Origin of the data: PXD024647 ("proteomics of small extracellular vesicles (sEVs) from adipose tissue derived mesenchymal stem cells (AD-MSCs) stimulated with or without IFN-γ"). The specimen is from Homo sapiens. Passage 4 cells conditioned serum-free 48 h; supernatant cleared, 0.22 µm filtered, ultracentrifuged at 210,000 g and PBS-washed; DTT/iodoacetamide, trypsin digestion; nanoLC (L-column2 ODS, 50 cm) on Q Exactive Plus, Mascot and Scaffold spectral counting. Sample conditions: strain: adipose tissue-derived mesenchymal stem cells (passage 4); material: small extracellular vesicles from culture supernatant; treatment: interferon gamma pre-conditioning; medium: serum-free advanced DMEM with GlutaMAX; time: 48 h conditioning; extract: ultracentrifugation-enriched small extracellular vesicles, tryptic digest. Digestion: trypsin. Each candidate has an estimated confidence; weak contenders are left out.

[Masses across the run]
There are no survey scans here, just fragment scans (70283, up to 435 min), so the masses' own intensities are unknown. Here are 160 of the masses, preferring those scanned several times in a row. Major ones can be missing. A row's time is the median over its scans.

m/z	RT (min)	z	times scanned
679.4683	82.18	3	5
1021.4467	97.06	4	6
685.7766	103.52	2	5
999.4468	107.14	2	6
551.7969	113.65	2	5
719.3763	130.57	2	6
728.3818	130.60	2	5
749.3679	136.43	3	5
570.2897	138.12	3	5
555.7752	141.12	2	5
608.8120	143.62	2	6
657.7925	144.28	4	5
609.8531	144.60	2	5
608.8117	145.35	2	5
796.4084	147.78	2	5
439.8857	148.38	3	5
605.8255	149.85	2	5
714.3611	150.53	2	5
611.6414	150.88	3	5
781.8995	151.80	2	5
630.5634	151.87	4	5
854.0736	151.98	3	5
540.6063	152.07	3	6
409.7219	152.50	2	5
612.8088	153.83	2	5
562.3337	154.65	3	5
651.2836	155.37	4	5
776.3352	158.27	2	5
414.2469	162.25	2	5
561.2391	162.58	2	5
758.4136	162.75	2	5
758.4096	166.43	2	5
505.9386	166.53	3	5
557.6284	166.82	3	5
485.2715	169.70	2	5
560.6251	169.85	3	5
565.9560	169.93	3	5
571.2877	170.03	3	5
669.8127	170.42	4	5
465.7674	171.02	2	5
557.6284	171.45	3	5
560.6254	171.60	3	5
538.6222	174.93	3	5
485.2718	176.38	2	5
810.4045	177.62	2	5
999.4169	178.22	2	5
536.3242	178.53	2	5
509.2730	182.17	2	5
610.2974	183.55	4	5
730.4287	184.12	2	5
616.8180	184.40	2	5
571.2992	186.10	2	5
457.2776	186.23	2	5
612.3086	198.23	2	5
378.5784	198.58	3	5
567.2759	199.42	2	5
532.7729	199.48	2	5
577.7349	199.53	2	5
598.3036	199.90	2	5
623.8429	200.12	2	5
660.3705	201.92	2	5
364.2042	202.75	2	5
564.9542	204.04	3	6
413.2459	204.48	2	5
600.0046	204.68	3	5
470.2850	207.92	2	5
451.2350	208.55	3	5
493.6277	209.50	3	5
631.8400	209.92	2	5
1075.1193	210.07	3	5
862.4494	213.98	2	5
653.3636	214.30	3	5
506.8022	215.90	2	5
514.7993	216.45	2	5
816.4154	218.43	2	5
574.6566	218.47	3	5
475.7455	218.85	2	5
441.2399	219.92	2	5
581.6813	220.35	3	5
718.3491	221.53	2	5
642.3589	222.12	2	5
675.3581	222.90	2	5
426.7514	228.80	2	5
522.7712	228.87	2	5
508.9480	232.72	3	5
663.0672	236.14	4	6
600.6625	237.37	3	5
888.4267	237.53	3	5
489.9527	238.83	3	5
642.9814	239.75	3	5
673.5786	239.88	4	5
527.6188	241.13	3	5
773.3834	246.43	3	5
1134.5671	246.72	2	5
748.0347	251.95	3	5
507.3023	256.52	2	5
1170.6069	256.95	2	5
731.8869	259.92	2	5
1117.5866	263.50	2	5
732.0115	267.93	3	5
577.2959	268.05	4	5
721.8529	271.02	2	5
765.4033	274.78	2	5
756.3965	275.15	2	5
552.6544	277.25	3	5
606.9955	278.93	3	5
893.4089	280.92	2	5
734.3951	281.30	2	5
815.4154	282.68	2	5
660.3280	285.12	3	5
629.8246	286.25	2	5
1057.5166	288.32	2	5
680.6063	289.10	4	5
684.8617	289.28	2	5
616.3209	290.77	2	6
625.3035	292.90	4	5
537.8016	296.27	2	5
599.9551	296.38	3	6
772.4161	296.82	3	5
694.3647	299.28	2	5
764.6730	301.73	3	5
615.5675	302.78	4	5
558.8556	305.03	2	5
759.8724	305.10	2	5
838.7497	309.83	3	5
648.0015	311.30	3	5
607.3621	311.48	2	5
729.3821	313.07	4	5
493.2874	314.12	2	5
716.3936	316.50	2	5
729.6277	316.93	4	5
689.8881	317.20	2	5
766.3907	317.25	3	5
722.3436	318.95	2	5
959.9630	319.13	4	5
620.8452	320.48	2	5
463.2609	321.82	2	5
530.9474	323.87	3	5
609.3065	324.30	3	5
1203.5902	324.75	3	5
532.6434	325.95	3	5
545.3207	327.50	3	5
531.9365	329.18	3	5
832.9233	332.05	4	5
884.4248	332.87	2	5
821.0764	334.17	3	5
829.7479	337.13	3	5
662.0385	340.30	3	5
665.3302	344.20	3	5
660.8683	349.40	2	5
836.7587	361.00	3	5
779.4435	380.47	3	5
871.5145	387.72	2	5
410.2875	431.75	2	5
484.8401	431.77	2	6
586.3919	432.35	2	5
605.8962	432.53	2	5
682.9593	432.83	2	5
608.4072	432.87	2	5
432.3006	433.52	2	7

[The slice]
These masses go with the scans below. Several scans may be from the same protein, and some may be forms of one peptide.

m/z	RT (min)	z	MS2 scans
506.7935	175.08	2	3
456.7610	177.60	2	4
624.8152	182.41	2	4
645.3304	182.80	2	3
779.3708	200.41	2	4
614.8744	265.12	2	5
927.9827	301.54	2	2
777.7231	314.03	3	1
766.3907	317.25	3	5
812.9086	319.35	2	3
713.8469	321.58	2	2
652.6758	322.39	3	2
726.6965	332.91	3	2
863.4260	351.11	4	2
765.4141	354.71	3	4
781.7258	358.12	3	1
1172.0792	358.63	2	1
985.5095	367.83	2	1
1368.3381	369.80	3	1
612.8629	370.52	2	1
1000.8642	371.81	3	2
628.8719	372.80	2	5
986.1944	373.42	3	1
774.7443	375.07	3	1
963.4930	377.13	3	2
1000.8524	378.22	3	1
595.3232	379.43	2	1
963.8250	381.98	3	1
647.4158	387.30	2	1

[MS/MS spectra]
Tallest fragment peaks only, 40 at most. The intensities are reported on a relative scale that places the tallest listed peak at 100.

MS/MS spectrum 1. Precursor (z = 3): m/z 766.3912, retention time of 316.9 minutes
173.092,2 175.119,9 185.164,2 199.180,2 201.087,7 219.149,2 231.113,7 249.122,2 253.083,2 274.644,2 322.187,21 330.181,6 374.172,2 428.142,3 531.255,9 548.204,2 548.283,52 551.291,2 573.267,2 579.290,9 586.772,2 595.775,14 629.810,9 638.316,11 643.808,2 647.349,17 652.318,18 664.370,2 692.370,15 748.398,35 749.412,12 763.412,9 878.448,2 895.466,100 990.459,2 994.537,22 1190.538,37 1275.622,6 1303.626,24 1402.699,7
Fragment ions:
ion	m/z
y1 +R	175.12
y2 +F	322.19
y4 +PE	548.28
y4^2	274.64
y5 +V	647.35
y6 +T	748.40
y7 +F	895.47
y8 +V	994.54
b2 +AE	201.09
b5 +LQH	579.29
b6 +I	692.37
b7 +A	763.41
b11	1190.54
b11^2	595.78
b12 +L	1303.63
b12^2	652.32
b13 +V	1402.70
y4-NH3	531.26
y7-NH3	878.45
b11-H2O^2	586.77
b12-NH3^2	643.81
a2	173.09
a5	551.29
FT-H2O internal	231.11
FT internal	249.12
PEF internal	374.17
TD(-18.01)DN internal	428.14
Putative peptide: AELQHIATD(-18.01)DNLVFTVPEFR
P(correct): 0.30
Other possibilities: AELQHIATDD(-18.01)NLVFTVPEFR (confidence 0.30); AELQHIAT(-18.01)DDNLVFTVPEFR (confidence 0.25)

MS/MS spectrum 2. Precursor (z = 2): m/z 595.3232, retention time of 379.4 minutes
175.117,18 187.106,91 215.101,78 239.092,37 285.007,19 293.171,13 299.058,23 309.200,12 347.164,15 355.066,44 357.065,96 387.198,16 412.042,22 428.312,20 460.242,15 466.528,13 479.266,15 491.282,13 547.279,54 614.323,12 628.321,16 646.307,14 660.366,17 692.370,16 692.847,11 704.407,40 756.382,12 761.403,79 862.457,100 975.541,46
Fragment ions:
ion	m/z
y1 +R	175.12
y3 +GD	347.16
y4 +L	460.24
y5 +S	547.28
y6 +L	660.37
y7 +T	761.40
y8 +T	862.46
y9 +L	975.54
b2 +DV	215.10
y9-H2O^2	479.27
a2	187.11
Putative peptide: DVLTTLSLGDR
P(correct): 0.99
Other possibilities: none

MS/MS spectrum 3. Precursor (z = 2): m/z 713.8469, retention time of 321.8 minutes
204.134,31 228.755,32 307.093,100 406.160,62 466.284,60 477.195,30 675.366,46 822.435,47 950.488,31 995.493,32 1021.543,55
Fragment ions:
ion	m/z
y2 +GK	204.13
y7	675.37
y8 +F	822.44
y9 +Q	950.49
b2 +(+27.99)-DY	307.09
b3 +V	406.16
b4 +A	477.20
Putative peptide: (+27.99)-DYVAQFEASALGK
P(correct): 0.90
Other possibilities: none

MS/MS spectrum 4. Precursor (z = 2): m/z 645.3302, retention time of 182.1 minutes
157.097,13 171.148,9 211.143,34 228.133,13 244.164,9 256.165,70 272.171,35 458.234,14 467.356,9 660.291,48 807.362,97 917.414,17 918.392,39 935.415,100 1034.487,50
Fragment ions:
ion	m/z
y2 +PR	272.17
y3 +E(+57.02)	458.23
y5 +SD	660.29
y6 +F	807.36
y7 +Q	935.42
y8 +V	1034.49
b2 +VG	157.10
b3 +V	256.17
y7-H2O	917.41
y7-NH3	918.39
VQ internal	228.13
Putative peptide: VGVVQFSDE(+57.02)PR
P(correct): 0.70
Other possibilities: none

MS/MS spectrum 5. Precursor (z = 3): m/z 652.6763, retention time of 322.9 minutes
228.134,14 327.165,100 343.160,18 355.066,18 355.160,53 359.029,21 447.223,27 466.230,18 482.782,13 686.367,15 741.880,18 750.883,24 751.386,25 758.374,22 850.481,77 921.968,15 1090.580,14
Fragment ions: none
Putative peptide: no confident match

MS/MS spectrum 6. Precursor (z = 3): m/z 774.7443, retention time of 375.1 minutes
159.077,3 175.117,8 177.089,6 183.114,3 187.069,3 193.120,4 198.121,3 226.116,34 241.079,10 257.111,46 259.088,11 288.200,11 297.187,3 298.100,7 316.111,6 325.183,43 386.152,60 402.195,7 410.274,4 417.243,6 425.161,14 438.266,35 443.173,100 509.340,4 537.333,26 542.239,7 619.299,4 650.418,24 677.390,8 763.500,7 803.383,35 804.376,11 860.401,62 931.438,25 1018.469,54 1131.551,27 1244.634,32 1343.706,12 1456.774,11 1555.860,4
Fragment ions:
ion	m/z
y1 +R	175.12
y2 +I	288.20
y3 +E	417.24
y5 +SD	619.30
y7 +PS	803.38
y7^2	402.20
y8 +G	860.40
y9 +A	931.44
y10 +S	1018.47
y11 +I	1131.55
y12 +L	1244.63
y13 +V	1343.71
y14 +L	1456.77
y15 +V	1555.86
b2 +(+27.99)-VE	257.11
b3 +E	386.15
b4 +G	443.17
b5 +V	542.24
b4-H2O	425.16
SA internal	159.08
EG internal	187.07
PQ-CO internal	198.12
PQ internal	226.12
EE-H2O internal	241.08
EE internal	259.09
EEG-H2O internal	298.10
EEG internal	316.11
VPQ internal	325.18
PQVL internal	438.27
PQVLV internal	537.33
PQVLVL internal	650.42
Putative peptide: (+27.99)-VEEGVPQVLVLISAGPSSDEIR
P(correct): 0.90
Other possibilities: none

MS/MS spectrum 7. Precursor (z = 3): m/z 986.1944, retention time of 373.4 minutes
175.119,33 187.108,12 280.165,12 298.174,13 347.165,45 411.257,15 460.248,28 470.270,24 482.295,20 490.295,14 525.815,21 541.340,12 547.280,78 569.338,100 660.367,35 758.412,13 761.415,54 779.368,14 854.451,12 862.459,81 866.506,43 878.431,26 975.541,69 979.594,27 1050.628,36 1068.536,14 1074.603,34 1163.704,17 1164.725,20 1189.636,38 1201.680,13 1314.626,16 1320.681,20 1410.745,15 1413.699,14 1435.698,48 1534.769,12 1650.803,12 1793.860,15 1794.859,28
Relative to scan 2, the neutral mass is about 1766.93 Da heavier. The peaks in common include that scan's y1, y3, y4, y5, y6, y7, y8 and y9.
Fragment ions:
ion	m/z
y1 +R	175.12
y3 +GD	347.17
y4 +L	460.25
y5 +S	547.28
y6 +L	660.37
y7 +T	761.42
y8 +T	862.46
y9 +L	975.54
y10 +V	1074.60
y11 +D	1189.64
y12 +M	1320.68
y13 +D	1435.70
y14 +V	1534.77
y17 +GSD	1793.86
b4	470.27
b5 +V	569.34
b8 +PTV	866.51
b9 +L	979.59
b9^2	490.30
b10 +A	1050.63
b10^2	525.82
b11 +L	1163.70
a5	541.34
VPT-H2O internal	280.17
VPT internal	298.17
PTVL internal	411.26
PTVLA internal	482.30
y17 M+1	1794.86
Putative peptide: KQNVVPTVLALGSDVDMDVLTTLSLGDR
P(correct): 0.99
Other possibilities: none

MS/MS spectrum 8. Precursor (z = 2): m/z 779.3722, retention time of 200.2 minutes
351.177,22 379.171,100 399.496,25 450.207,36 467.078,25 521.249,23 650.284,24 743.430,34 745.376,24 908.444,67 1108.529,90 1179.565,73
Fragment ions:
ion	m/z
y7	745.38
y8 +Y	908.44
y10 +AE	1108.53
y11 +A	1179.57
b4	379.17
b5 +A	450.21
b6 +A	521.25
b7 +E	650.28
a4	351.18
Putative peptide: (+27.99)-VGGHAAEYGAEALER
P(correct): 0.40
Other possibilities: none

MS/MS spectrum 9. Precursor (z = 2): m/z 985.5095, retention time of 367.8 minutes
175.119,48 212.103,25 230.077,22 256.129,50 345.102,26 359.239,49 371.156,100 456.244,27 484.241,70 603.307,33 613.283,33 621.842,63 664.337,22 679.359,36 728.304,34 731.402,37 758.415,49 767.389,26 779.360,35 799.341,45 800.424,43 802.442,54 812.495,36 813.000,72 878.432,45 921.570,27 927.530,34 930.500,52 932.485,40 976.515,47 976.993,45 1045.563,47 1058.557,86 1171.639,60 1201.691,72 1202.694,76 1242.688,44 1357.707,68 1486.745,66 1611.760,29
Fragment ions: none
Putative peptide: no confident match

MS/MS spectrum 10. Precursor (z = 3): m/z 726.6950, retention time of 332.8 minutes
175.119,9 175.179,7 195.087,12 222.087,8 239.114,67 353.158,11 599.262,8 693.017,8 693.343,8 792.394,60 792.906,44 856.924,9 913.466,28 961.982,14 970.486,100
Fragment ions:
ion	m/z
y1 +R	175.12
y12^2	792.39
y13^2 +E	856.92
y14^2 +L	913.47
y15^2 +N	970.49
y16^3 +H	693.02
b2 +TH	239.11
b3 +N	353.16
y15-NH3^2	961.98
Putative peptide: THNLEPYFES(+27.99)FINNLRR
P(correct): 0.35
Other possibilities: none

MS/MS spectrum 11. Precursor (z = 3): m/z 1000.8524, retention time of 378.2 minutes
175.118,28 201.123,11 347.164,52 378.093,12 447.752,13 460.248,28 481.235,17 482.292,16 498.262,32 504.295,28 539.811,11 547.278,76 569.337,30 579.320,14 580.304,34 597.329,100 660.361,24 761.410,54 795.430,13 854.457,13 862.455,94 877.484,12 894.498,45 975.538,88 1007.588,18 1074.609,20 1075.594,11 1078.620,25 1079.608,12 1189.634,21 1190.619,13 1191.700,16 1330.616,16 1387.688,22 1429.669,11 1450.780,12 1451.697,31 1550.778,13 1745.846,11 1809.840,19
Relative to scan 7, this peptide measures about 43.97 Da heavier. The peaks in common include that scan's y4, y5, y6, y7, y8, y9, y10 and y11.
Fragment ions:
ion	m/z
y1 +R	175.12
y3 +GD	347.16
y4 +L	460.25
y5 +S	547.28
y6 +L	660.36
y7 +T	761.41
y8 +T	862.46
y9 +L	975.54
y10 +V	1074.61
y11 +D	1189.63
y13 +DM(+15.99)	1451.70
y17	1809.84
b4	498.26
b5 +V	597.33
b7 +PT	795.43
b8 +V	894.50
b8^2	447.75
b9 +L	1007.59
b9^2	504.30
b10 +A	1078.62
b10^2	539.81
b11 +L	1191.70
b14 +GSD	1450.78
y13-CH4SO	1387.69
y17-CH4SO	1745.85
b4-NH3	481.24
b5-H2O	579.32
b5-NH3	580.30
a5	569.34
TV internal	201.12
DM(+15.99)D internal	378.09
PTVLA internal	482.29
Putative peptide: (+27.99)-KQNVVPTVLALGSDVDM(+15.99)DVLTTLSLGDR
P(correct): 0.90
Other possibilities: none

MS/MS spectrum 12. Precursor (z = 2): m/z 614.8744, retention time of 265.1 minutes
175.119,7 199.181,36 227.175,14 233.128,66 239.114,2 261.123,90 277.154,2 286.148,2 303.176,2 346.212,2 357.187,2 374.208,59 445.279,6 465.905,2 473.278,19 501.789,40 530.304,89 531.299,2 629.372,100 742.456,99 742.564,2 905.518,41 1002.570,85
Fragment ions:
ion	m/z
y1 +R	175.12
y2 +Q	303.18
y4 +VA	473.28
y5 +G	530.30
y6 +V	629.37
y7 +I	742.46
y8 +Y	905.52
y9 +P	1002.57
y9^2	501.79
b2 +LL	227.18
y2-NH3	286.15
y3-NH3	357.19
a2	199.18
PY-CO internal	233.13
PY internal	261.12
YI internal	277.15
LPY internal	374.21
Putative peptide: LLPYIVGVAQR
P(correct): 0.99
Other possibilities: none

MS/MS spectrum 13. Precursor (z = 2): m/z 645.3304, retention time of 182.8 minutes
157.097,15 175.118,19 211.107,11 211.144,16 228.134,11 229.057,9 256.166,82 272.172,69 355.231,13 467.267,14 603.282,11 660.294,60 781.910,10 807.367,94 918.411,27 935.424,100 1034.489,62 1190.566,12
Fragment ions:
ion	m/z
y1 +R	175.12
y2 +P	272.17
y5 +SDE(+57.02)	660.29
y6 +F	807.37
y7 +Q	935.42
y8 +V	1034.49
b2 +VG	157.10
b3 +V	256.17
b4 +V	355.23
VQ internal	228.13
Putative peptide: VGVVQFSDE(+57.02)PR
P(correct): 0.35
Other possibilities: VGVVQFSD(+57.02)EPR (confidence 0.35)

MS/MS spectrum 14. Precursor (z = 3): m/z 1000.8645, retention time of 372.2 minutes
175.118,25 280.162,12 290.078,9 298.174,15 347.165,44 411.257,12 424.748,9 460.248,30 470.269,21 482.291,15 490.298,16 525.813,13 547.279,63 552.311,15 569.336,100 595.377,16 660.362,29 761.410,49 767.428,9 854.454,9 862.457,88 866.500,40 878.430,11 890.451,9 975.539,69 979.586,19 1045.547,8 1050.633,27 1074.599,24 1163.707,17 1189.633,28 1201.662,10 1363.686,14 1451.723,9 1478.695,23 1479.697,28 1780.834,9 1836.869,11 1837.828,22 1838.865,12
Fragment ions: none
Putative peptide: no reliable match

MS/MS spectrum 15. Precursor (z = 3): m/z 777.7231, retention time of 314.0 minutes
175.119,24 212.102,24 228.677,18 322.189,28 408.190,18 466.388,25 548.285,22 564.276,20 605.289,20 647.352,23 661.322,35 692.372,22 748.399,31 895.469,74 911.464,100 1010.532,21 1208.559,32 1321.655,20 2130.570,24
Fragment ions: none
Putative peptide: unknown

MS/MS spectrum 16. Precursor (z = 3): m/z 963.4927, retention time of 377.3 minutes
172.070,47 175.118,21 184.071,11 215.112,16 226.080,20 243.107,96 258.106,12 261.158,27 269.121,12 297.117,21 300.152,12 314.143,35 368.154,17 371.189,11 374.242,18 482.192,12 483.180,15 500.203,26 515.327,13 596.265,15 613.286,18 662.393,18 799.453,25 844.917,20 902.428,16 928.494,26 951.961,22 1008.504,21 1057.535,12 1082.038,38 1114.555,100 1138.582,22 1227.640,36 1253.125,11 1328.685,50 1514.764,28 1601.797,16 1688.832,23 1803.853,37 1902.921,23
Fragment ions:
ion	m/z
y1 +R	175.12
y4 +QLV	515.33
y5 +F	662.39
y6 +H	799.45
y7 +E	928.49
y8 +E	1057.54
y9 +G	1114.56
y10 +I	1227.64
y11 +T	1328.69
y12 +W	1514.76
y13 +S	1601.80
y14 +S	1688.83
y14^2	844.92
y15 +D	1803.85
y15^2	902.43
y16 +V	1902.92
y16^2	951.96
y17^2 +L	1008.50
y18^2 +F	1082.04
y19^2 +I	1138.58
b2 +NG	172.07
b3 +A	243.11
b4 +A	314.14
b6 +AD	500.20
b7 +I	613.29
b3-NH3	226.08
b4-NH3	297.12
b5-NH3	368.15
b6-H2O	482.19
b6-NH3	483.18
b7-NH3	596.27
a3	215.11
AAD internal	258.11
IF internal	261.16
ADI internal	300.15
AADI internal	371.19
IIF internal	374.24
Putative peptide: NGAAADIIFLVDSSWTIGEEHFQLVR
P(correct): 0.99
Other possibilities: none

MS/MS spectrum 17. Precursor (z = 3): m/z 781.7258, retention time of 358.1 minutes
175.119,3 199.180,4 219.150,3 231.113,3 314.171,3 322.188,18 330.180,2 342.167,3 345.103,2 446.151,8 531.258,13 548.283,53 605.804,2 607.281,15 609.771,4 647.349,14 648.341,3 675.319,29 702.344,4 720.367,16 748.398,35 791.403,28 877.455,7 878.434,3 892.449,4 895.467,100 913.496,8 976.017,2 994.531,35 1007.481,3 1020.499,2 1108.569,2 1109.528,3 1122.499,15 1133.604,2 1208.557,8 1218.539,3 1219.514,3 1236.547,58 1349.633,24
Fragment ions:
ion	m/z
y1 +R	175.12
y2 +F	322.19
y4 +PE	548.28
y5 +V	647.35
y6 +T	748.40
y7 +F	895.47
y8 +V	994.53
b3 +(+27.99)-AEL	342.17
b5 +QH	607.28
b6 +I	720.37
b7 +A	791.40
b8 +T	892.45
b9 +D	1007.48
b10 +D	1122.50
b11 +N	1236.55
b12 +L	1349.63
b12^2	675.32
y4-NH3	531.26
y7-H2O	877.46
y7-NH3	878.43
b11-H2O	1218.54
b11-NH3	1219.51
b11-H2O^2	609.77
a3	314.17
a11	1208.56
DDN internal	345.10
TDDN internal	446.15
Putative peptide: (+27.99)-AELQHIATDDNLVFTVPEFR
P(correct): 0.65
Other possibilities: none

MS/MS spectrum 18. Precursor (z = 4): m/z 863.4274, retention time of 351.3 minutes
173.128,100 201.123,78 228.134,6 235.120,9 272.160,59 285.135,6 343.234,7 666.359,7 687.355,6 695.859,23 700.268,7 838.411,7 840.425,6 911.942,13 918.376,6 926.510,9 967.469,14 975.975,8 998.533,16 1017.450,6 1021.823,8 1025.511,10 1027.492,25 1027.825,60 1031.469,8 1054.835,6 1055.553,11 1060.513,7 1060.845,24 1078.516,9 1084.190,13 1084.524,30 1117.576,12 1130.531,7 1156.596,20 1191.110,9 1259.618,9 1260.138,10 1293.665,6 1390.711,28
Fragment ions:
ion	m/z
y5	666.36
y7 +FL	926.51
y8 +E	1055.55
y9 +T	1156.60
y10 +H	1293.67
y11 +P	1390.71
y11^2	695.86
y14^2 +NGN	838.41
y15^2 +F	911.94
y16^2 +Q	975.98
y17^2 +V	1025.51
y19^2 +AL	1117.58
y20^2 +F	1191.11
y21^2 +H	1259.62
y26^3	1027.49
y27^3 +V	1060.51
y28^3 +A	1084.19
b2 +SL	201.12
b3 +A	272.16
y11-NH3^2	687.36
y16-NH3^2	967.47
a2	173.13
VQ internal	228.13
PH internal	235.12
FH internal	285.14
y26^3 M+1	1027.83
y27^3 M+1	1060.85
y28^3 M+1	1084.52
Putative peptide: SLAVGENDFHFALVQFNGNPHTEFLLNTYR
P(correct): 0.99
Other possibilities: none

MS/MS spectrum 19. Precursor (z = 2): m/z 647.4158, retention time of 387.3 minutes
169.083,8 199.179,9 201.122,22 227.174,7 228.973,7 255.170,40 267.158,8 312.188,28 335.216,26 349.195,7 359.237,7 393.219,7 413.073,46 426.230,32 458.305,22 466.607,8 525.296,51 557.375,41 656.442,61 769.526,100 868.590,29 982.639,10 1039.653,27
Fragment ions:
ion	m/z
y3 +LAR	359.24
y4 +V	458.31
y5 +V	557.38
y6 +V	656.44
y7 +L	769.53
y8 +V	868.59
y9 +N	982.64
y10 +G	1039.65
b2 +(+27.99)-LL	255.17
b3 +G	312.19
b4 +N	426.23
b5 +V	525.30
a2	227.17
Putative peptide: (+27.99)-LLGNVLVVVLAR
P(correct): 0.90
Other possibilities: none

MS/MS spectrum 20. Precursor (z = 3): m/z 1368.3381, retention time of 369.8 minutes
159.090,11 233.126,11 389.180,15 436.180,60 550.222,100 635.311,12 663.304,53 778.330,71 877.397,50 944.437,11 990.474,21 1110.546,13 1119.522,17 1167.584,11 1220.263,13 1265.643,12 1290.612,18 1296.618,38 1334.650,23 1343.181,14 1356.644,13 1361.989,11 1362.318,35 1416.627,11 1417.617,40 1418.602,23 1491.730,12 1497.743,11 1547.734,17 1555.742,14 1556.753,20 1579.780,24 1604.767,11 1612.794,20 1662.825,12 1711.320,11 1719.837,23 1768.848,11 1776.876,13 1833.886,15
Fragment ions:
ion	m/z
y15	1768.85
y23^2	1334.65
b8	877.40
b22^2	1167.58
y29-NH3^2	1604.77
b14-H2O	1416.63
b14-NH3	1417.62
prec-H2O^3	1361.99
prec-NH3^3	1362.32
Putative peptide: DTNGFTIQEGSGQVFLGGRNRVC(+57.02)FLDDEVTVPLGTM(+15.99)R at M+1
P(correct): 0.40
Other possibilities: DTNGFTIQEGSGQVFLGGRNRVC(+57.02)FLDDEVTVP(+15.99)LGTMR at M+1 (confidence 0.05)

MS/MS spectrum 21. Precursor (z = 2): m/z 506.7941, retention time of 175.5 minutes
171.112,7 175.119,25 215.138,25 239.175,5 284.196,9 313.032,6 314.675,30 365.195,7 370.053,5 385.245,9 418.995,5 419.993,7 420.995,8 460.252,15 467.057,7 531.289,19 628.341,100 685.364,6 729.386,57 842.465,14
Fragment ions:
ion	m/z
y5	628.34
y5^2	314.68
y6 +T	729.39
y6^2	365.20
y7 +L	842.47
b2 +VA	171.11
b3 +L	284.20
b4 +T	385.25
LT internal	215.14
Putative peptide: VALTWTPPK
P(correct): 0.55
Other possibilities: VALPGVDVSR (confidence 0.15)

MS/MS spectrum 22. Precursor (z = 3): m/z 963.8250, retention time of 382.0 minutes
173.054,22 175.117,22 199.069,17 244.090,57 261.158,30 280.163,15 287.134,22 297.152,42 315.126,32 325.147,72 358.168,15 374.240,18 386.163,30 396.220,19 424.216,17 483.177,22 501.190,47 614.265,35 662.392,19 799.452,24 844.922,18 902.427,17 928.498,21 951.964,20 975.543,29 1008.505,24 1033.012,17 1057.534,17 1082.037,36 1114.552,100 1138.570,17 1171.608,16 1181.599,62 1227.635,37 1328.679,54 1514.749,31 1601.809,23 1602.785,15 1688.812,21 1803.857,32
Compared with scan 16, the neutral mass is about 1.00 Da heavier. Recurring here: that scan's y14, y14^2, y15, y15^2, y16^2, y17^2, y18^2 and y19^2. Shifted by that mass: that scan's b6 to 501.19.
Fragment ions:
ion	m/z
y1 +R	175.12
y5	662.39
y6 +H	799.45
y7 +E	928.50
y8 +E	1057.53
y9 +G	1114.55
y10 +I	1227.64
y11 +T	1328.68
y12 +W	1514.75
y13 +S	1601.81
y14 +S	1688.81
y14^2	844.92
y15 +D	1803.86
y15^2	902.43
y16^2 +V	951.96
y17^2 +L	1008.51
y18^2 +F	1082.04
y19^2 +I	1138.57
b2 +N(+0.98)G	173.05
b3 +A	244.09
b4 +A	315.13
b5 +A	386.16
b6 +D	501.19
b7 +I	614.27
b6-H2O	483.18
a4	287.13
a5	358.17
IF internal	261.16
IIF internal	374.24
Putative peptide: N(+0.98)GAAADIIFLVDSSWTIGEEHFQLVR
P(correct): 0.98
Other possibilities: none

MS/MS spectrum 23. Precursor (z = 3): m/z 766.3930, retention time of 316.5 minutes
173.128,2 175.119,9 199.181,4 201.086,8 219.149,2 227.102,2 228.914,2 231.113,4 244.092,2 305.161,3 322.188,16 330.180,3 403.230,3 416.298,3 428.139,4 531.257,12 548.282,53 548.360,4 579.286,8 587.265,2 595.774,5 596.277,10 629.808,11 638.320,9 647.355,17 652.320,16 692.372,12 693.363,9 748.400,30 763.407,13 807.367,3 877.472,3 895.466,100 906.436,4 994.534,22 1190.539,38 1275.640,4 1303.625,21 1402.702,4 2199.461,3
Fragment ions:
ion	m/z
y1 +R	175.12
y2 +F	322.19
y4 +PE	548.28
y5 +V	647.36
y6 +T	748.40
y7 +F	895.47
y8 +V	994.53
b2 +AE	201.09
b5 +LQH	579.29
b6 +I	692.37
b7 +A	763.41
b11	1190.54
b11^2	595.77
b12 +L	1303.63
b12^2	652.32
b13 +V	1402.70
y2-NH3	305.16
y4-NH3	531.26
b11-NH3^2	587.27
a12	1275.64
PE internal	227.10
TD(-18.01)DN internal	428.14
Putative peptide: AELQHIATD(-18.01)DNLVFTVPEFR
P(correct): 0.30
Other possibilities: AELQHIATDD(-18.01)NLVFTVPEFR (confidence 0.30); AELQHIAT(-18.01)DDNLVFTVPEFR (confidence 0.25)

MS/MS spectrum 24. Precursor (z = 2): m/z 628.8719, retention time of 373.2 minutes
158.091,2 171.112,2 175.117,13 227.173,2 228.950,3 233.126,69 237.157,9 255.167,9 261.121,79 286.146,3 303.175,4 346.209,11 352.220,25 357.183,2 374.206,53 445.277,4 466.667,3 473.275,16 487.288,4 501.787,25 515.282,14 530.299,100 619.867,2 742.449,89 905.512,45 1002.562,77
Compared with scan 12, the neutral mass is about 27.99 Da heavier. Recurring here: scan 12's y1, y2, y4, y5, y7, y8, y9 and y9^2. Moved by the same mass: that scan's b2 to 255.17.
Fragment ions:
ion	m/z
y1 +R	175.12
y2 +Q	303.18
y4 +VA	473.28
y5 +G	530.30
y7 +IV	742.45
y8 +Y	905.51
y9 +P	1002.56
y9^2	501.79
b2 +(+27.99)-LL	255.17
b3 +P	352.22
b4 +Y	515.28
y1-NH3	158.09
y2-NH3	286.15
y3-NH3	357.18
b2-H2O	237.16
a2	227.17
a4	487.29
prec-H2O^2	619.87
VA internal	171.11
PY-CO internal	233.13
PY internal	261.12
LPY internal	374.21
Putative peptide: (+27.99)-LLPYIVGVAQR
P(correct): 0.90
Other possibilities: none

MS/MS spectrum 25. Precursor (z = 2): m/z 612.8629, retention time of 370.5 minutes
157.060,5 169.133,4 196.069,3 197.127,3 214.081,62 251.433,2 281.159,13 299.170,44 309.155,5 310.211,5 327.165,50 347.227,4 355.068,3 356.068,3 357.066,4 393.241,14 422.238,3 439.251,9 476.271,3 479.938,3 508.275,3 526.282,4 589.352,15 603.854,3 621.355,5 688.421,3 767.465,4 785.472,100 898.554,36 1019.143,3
Fragment ions:
ion	m/z
y3 +SLK	347.23
y4 +E	476.27
y5 +L	589.35
y6 +V	688.42
y7 +P	785.47
y7^2	393.24
y8 +L	898.55
b1 +(+27.99)-Q	157.06
b2 +G	214.08
b3 +L	327.17
y7-H2O	767.47
b2-H2O	196.07
b3-H2O	309.16
b4-H2O	422.24
a3	299.17
prec-H2O^2	603.85
PV-CO internal	169.13
PV internal	197.13
LPV internal	310.21
PVLE internal	439.25
PVLES internal	526.28
Putative peptide: (+27.99)-QGLLPVLESLK
P(correct): 0.90
Other possibilities: none

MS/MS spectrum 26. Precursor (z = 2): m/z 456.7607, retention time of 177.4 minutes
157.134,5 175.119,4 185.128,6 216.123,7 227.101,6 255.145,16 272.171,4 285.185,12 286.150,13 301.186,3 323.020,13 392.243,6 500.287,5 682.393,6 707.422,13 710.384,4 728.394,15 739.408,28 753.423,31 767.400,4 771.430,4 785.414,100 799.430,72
Fragment ions:
ion	m/z
y1 +R	175.12
y2 +P	272.17
y4 +LS(+27.99)	500.29
y6 +DI	728.39
y7 +A	799.43
b2 +LA	185.13
y2-NH3	255.15
y6-H2O	710.38
a2	157.13
Putative peptide: LADILS(+27.99)PR
P(correct): 0.85
Other possibilities: none

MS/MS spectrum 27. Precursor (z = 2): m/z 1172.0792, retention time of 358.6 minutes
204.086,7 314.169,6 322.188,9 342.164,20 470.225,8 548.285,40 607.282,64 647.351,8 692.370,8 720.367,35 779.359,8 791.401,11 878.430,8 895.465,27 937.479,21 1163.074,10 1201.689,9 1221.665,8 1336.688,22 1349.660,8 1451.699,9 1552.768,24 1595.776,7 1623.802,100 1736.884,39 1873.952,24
Fragment ions:
ion	m/z
y2 +FR	322.19
y4 +PE	548.29
y5 +V	647.35
y7 +FT	895.47
y10 +NLV	1221.67
y11 +D	1336.69
y12 +D	1451.70
y13 +T	1552.77
y14 +A	1623.80
y15 +I	1736.88
y16 +H	1873.95
y16^2	937.48
b3 +(+27.99)-AEL	342.16
b4 +Q	470.23
b5 +H	607.28
b6 +I	720.37
b7 +A	791.40
b14	1595.78
y7-NH3	878.43
a3	314.17
a6	692.37
prec-H2O^2	1163.07
Putative peptide: (+27.99)-AELQHIATDDNLVFTVPEFR
P(correct): 0.85
Other possibilities: none

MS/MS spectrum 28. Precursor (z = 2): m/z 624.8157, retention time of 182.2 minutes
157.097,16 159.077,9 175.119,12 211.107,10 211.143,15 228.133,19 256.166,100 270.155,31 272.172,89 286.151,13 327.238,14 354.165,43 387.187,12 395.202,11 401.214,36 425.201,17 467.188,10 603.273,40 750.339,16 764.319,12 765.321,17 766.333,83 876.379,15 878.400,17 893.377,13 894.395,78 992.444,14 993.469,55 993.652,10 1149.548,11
Fragment ions: none
Putative peptide: no reliable match

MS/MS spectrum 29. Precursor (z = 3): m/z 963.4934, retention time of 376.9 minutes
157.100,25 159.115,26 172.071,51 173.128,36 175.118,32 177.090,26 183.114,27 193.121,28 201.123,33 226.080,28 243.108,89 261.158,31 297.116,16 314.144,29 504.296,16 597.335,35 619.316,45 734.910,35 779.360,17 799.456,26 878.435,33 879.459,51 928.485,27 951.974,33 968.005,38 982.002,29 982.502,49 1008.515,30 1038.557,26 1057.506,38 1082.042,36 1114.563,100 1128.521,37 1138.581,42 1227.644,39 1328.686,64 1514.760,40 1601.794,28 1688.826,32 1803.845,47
Same precursor as scan 16 and at about the same time. The peaks in common include scan 16's y12, y13, y14, y15, y16^2, y17^2, y18^2 and y19^2.
Fragment ions:
ion	m/z
y1 +R	175.12
y6	799.46
y7 +E	928.49
y9 +GE	1114.56
y10 +I	1227.64
y11 +T	1328.69
y12 +W	1514.76
y13 +S	1601.79
y14 +S	1688.83
y15 +D	1803.85
y16^2 +V	951.97
y17^2 +L	1008.52
y18^2 +F	1082.04
y19^2 +I	1138.58
b2 +NG	172.07
b3 +A	243.11
b4 +A	314.14
b3-NH3	226.08
b4-NH3	297.12
IF internal	261.16
Putative peptide: NGAAADIIFLVDSSWTIGEEHFQLVR
P(correct): 0.99
Other possibilities: none

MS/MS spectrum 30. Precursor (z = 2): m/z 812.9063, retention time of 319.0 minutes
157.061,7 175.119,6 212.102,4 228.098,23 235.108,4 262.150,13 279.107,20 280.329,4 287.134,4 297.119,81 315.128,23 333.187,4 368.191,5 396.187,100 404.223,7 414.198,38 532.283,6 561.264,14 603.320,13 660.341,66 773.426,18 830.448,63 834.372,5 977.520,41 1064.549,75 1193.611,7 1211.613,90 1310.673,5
Fragment ions:
ion	m/z
y1 +R	175.12
y2 +S	262.15
y3 +A	333.19
y4 +A	404.22
y5 +Q	532.28
y6 +A	603.32
y7 +G	660.34
y8 +L	773.43
y9 +G	830.45
y10 +F	977.52
y11 +S	1064.55
y12 +F	1211.61
y13 +V	1310.67
b1 +(+27.99)-Q	157.06
b2 +A	228.10
b3 +S	315.13
b4 +V	414.20
b5 +F	561.26
y12-H2O	1193.61
b3-H2O	297.12
b4-H2O	396.19
b8-H2O	834.37
a3	287.13
FS internal	235.11
Putative peptide: (+27.99)-QASVFSFGLGAQAASR
P(correct): 0.90
Other possibilities: none

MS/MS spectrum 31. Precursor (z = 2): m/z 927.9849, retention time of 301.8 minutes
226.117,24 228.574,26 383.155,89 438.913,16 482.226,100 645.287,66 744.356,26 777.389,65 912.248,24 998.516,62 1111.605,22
Fragment ions:
ion	m/z
y10	998.52
y11 +L	1111.61
b4	482.23
b5 +Y	645.29
b6 +V	744.36
Putative peptide: HC(+57.02)LAYVLHTSGTTGIPK
P(correct): 0.90
Other possibilities: none

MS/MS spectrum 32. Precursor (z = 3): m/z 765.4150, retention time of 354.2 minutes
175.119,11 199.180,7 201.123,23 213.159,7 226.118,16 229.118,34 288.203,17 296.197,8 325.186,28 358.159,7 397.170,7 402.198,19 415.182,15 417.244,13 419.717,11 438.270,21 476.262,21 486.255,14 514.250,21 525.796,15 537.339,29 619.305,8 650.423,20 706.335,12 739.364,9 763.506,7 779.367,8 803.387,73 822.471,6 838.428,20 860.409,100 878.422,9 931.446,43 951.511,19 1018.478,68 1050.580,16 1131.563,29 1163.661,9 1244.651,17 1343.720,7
Compared with scan 6, the neutral mass is about 27.99 Da lighter. Shared peaks include that scan's y7, y7^2, y8, y9, y10, y11, y12 and y13. Shifted by that mass: scan 6's b2 to 229.12, b3 to 358.16, b4 to 415.18, b5 to 514.25.
Fragment ions:
ion	m/z
y1 +R	175.12
y2 +I	288.20
y3 +E	417.24
y5 +SD	619.31
y6 +S	706.34
y7 +P	803.39
y7^2	402.20
y8 +G	860.41
y9 +A	931.45
y10 +S	1018.48
y11 +I	1131.56
y12 +L	1244.65
y13 +V	1343.72
b2 +VE	229.12
b3 +E	358.16
b4 +G	415.18
b5 +V	514.25
b7 +PQ	739.36
b8 +V	838.43
b9 +L	951.51
b10 +V	1050.58
b11 +L	1163.66
b4-H2O	397.17
a2	201.12
a5	486.26
VL internal	213.16
PQ internal	226.12
VPQ internal	325.19
PQVL internal	438.27
PQVLV internal	537.34
PQVLVL internal	650.42
Putative peptide: VEEGVPQVLVLISAGPSSDEIR
P(correct): 0.99
Other possibilities: none

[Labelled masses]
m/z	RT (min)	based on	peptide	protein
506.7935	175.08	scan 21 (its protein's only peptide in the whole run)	VALTWTPPK (uncertain)	MYBPC1, if the peptide is right (rests on one peptide)
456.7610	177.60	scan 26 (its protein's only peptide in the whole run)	LADILS(+27.99)PR	ARHGEF17 (rests on one peptide)
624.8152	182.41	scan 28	not assigned	-
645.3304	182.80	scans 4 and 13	VGVVQFSDE(+57.02)PR (uncertain)	COL6A3, if the peptide is right
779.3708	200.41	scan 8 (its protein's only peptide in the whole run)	(+27.99)-VGGHAAEYGAEALER (only a guess)	HBA of Bos taurus (or a close relative), a contaminant, if the peptide is right (rests on one peptide)
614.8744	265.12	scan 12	LLPYIVGVAQR	COL6A3
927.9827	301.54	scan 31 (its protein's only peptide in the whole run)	HC(+57.02)LAYVLHTSGTTGIPK	AASDH (rests on one peptide)
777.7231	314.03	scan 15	not assigned	-
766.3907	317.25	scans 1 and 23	AELQHIATD(-18.01)DNLVFTVPEFR (site uncertain)	COL6A3
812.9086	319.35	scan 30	(+27.99)-QASVFSFGLGAQAASR	COL6A3
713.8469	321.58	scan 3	(+27.99)-DYVAQFEASALGK	APOA1 of Bos taurus, a contaminant
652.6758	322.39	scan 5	not assigned	-
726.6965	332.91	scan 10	THNLEPYFES(+27.99)FINNLRR (only a guess)	KRT1 (or a close relative), a contaminant, if the peptide is right
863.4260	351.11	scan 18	SLAVGENDFHFALVQFNGNPHTEFLLNTYR	COL6A3
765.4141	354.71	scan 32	VEEGVPQVLVLISAGPSSDEIR	COL6A3
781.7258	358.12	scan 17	(+27.99)-AELQHIATDDNLVFTVPEFR (uncertain)	COL6A3, if the peptide is right
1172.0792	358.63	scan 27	(+27.99)-AELQHIATDDNLVFTVPEFR	COL6A3
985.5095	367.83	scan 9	not assigned	-
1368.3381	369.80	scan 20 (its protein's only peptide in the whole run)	DTNGFTIQEGSGQVFLGGRNRVC(+57.02)FLDDEVTVPLGTM(+15.99)R at M+1 (only a guess)	AASDH, if the peptide is right (rests on one peptide)
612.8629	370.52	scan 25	(+27.99)-QGLLPVLESLK	APOA1 of Bos taurus, a contaminant
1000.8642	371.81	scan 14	not assigned	-
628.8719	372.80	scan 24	(+27.99)-LLPYIVGVAQR	COL6A3
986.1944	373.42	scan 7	KQNVVPTVLALGSDVDMDVLTTLSLGDR	COL6A2
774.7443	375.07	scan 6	(+27.99)-VEEGVPQVLVLISAGPSSDEIR	COL6A3
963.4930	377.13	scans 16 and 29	NGAAADIIFLVDSSWTIGEEHFQLVR	COL6A3
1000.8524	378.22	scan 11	(+27.99)-KQNVVPTVLALGSDVDM(+15.99)DVLTTLSLGDR	COL6A2
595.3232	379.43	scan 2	DVLTTLSLGDR	COL6A2
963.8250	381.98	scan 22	N(+0.98)GAAADIIFLVDSSWTIGEEHFQLVR	COL6A3
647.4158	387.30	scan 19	(+27.99)-LLGNVLVVVLAR	HBB of Bos taurus (or a close relative), a contaminant

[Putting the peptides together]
- Scans 1, 6, 12, 16, 18, 22, 23, 24, 27, 29, 30 and 32: 6 peptides of Collagen alpha-3(VI) chain (COL6A3, P12111). These scans cover residues 34-59, 68-97, 342-363, 371-406 and 415-425 of its 3177 residues. Scans 4, 13 and 17 may belong here too.
- Scans 2, 7 and 11: 2 peptides of Collagen alpha-2(VI) chain (COL6A2, P12110). These scans cover residues 966-993 of its 1019 residues.
- Scans 3 and 25: 2 peptides of Apolipoprotein A-I (APOA1, P15497, Bos taurus), a common contaminant. These scans cover residues 51-63 and 238-248 of its 265 residues.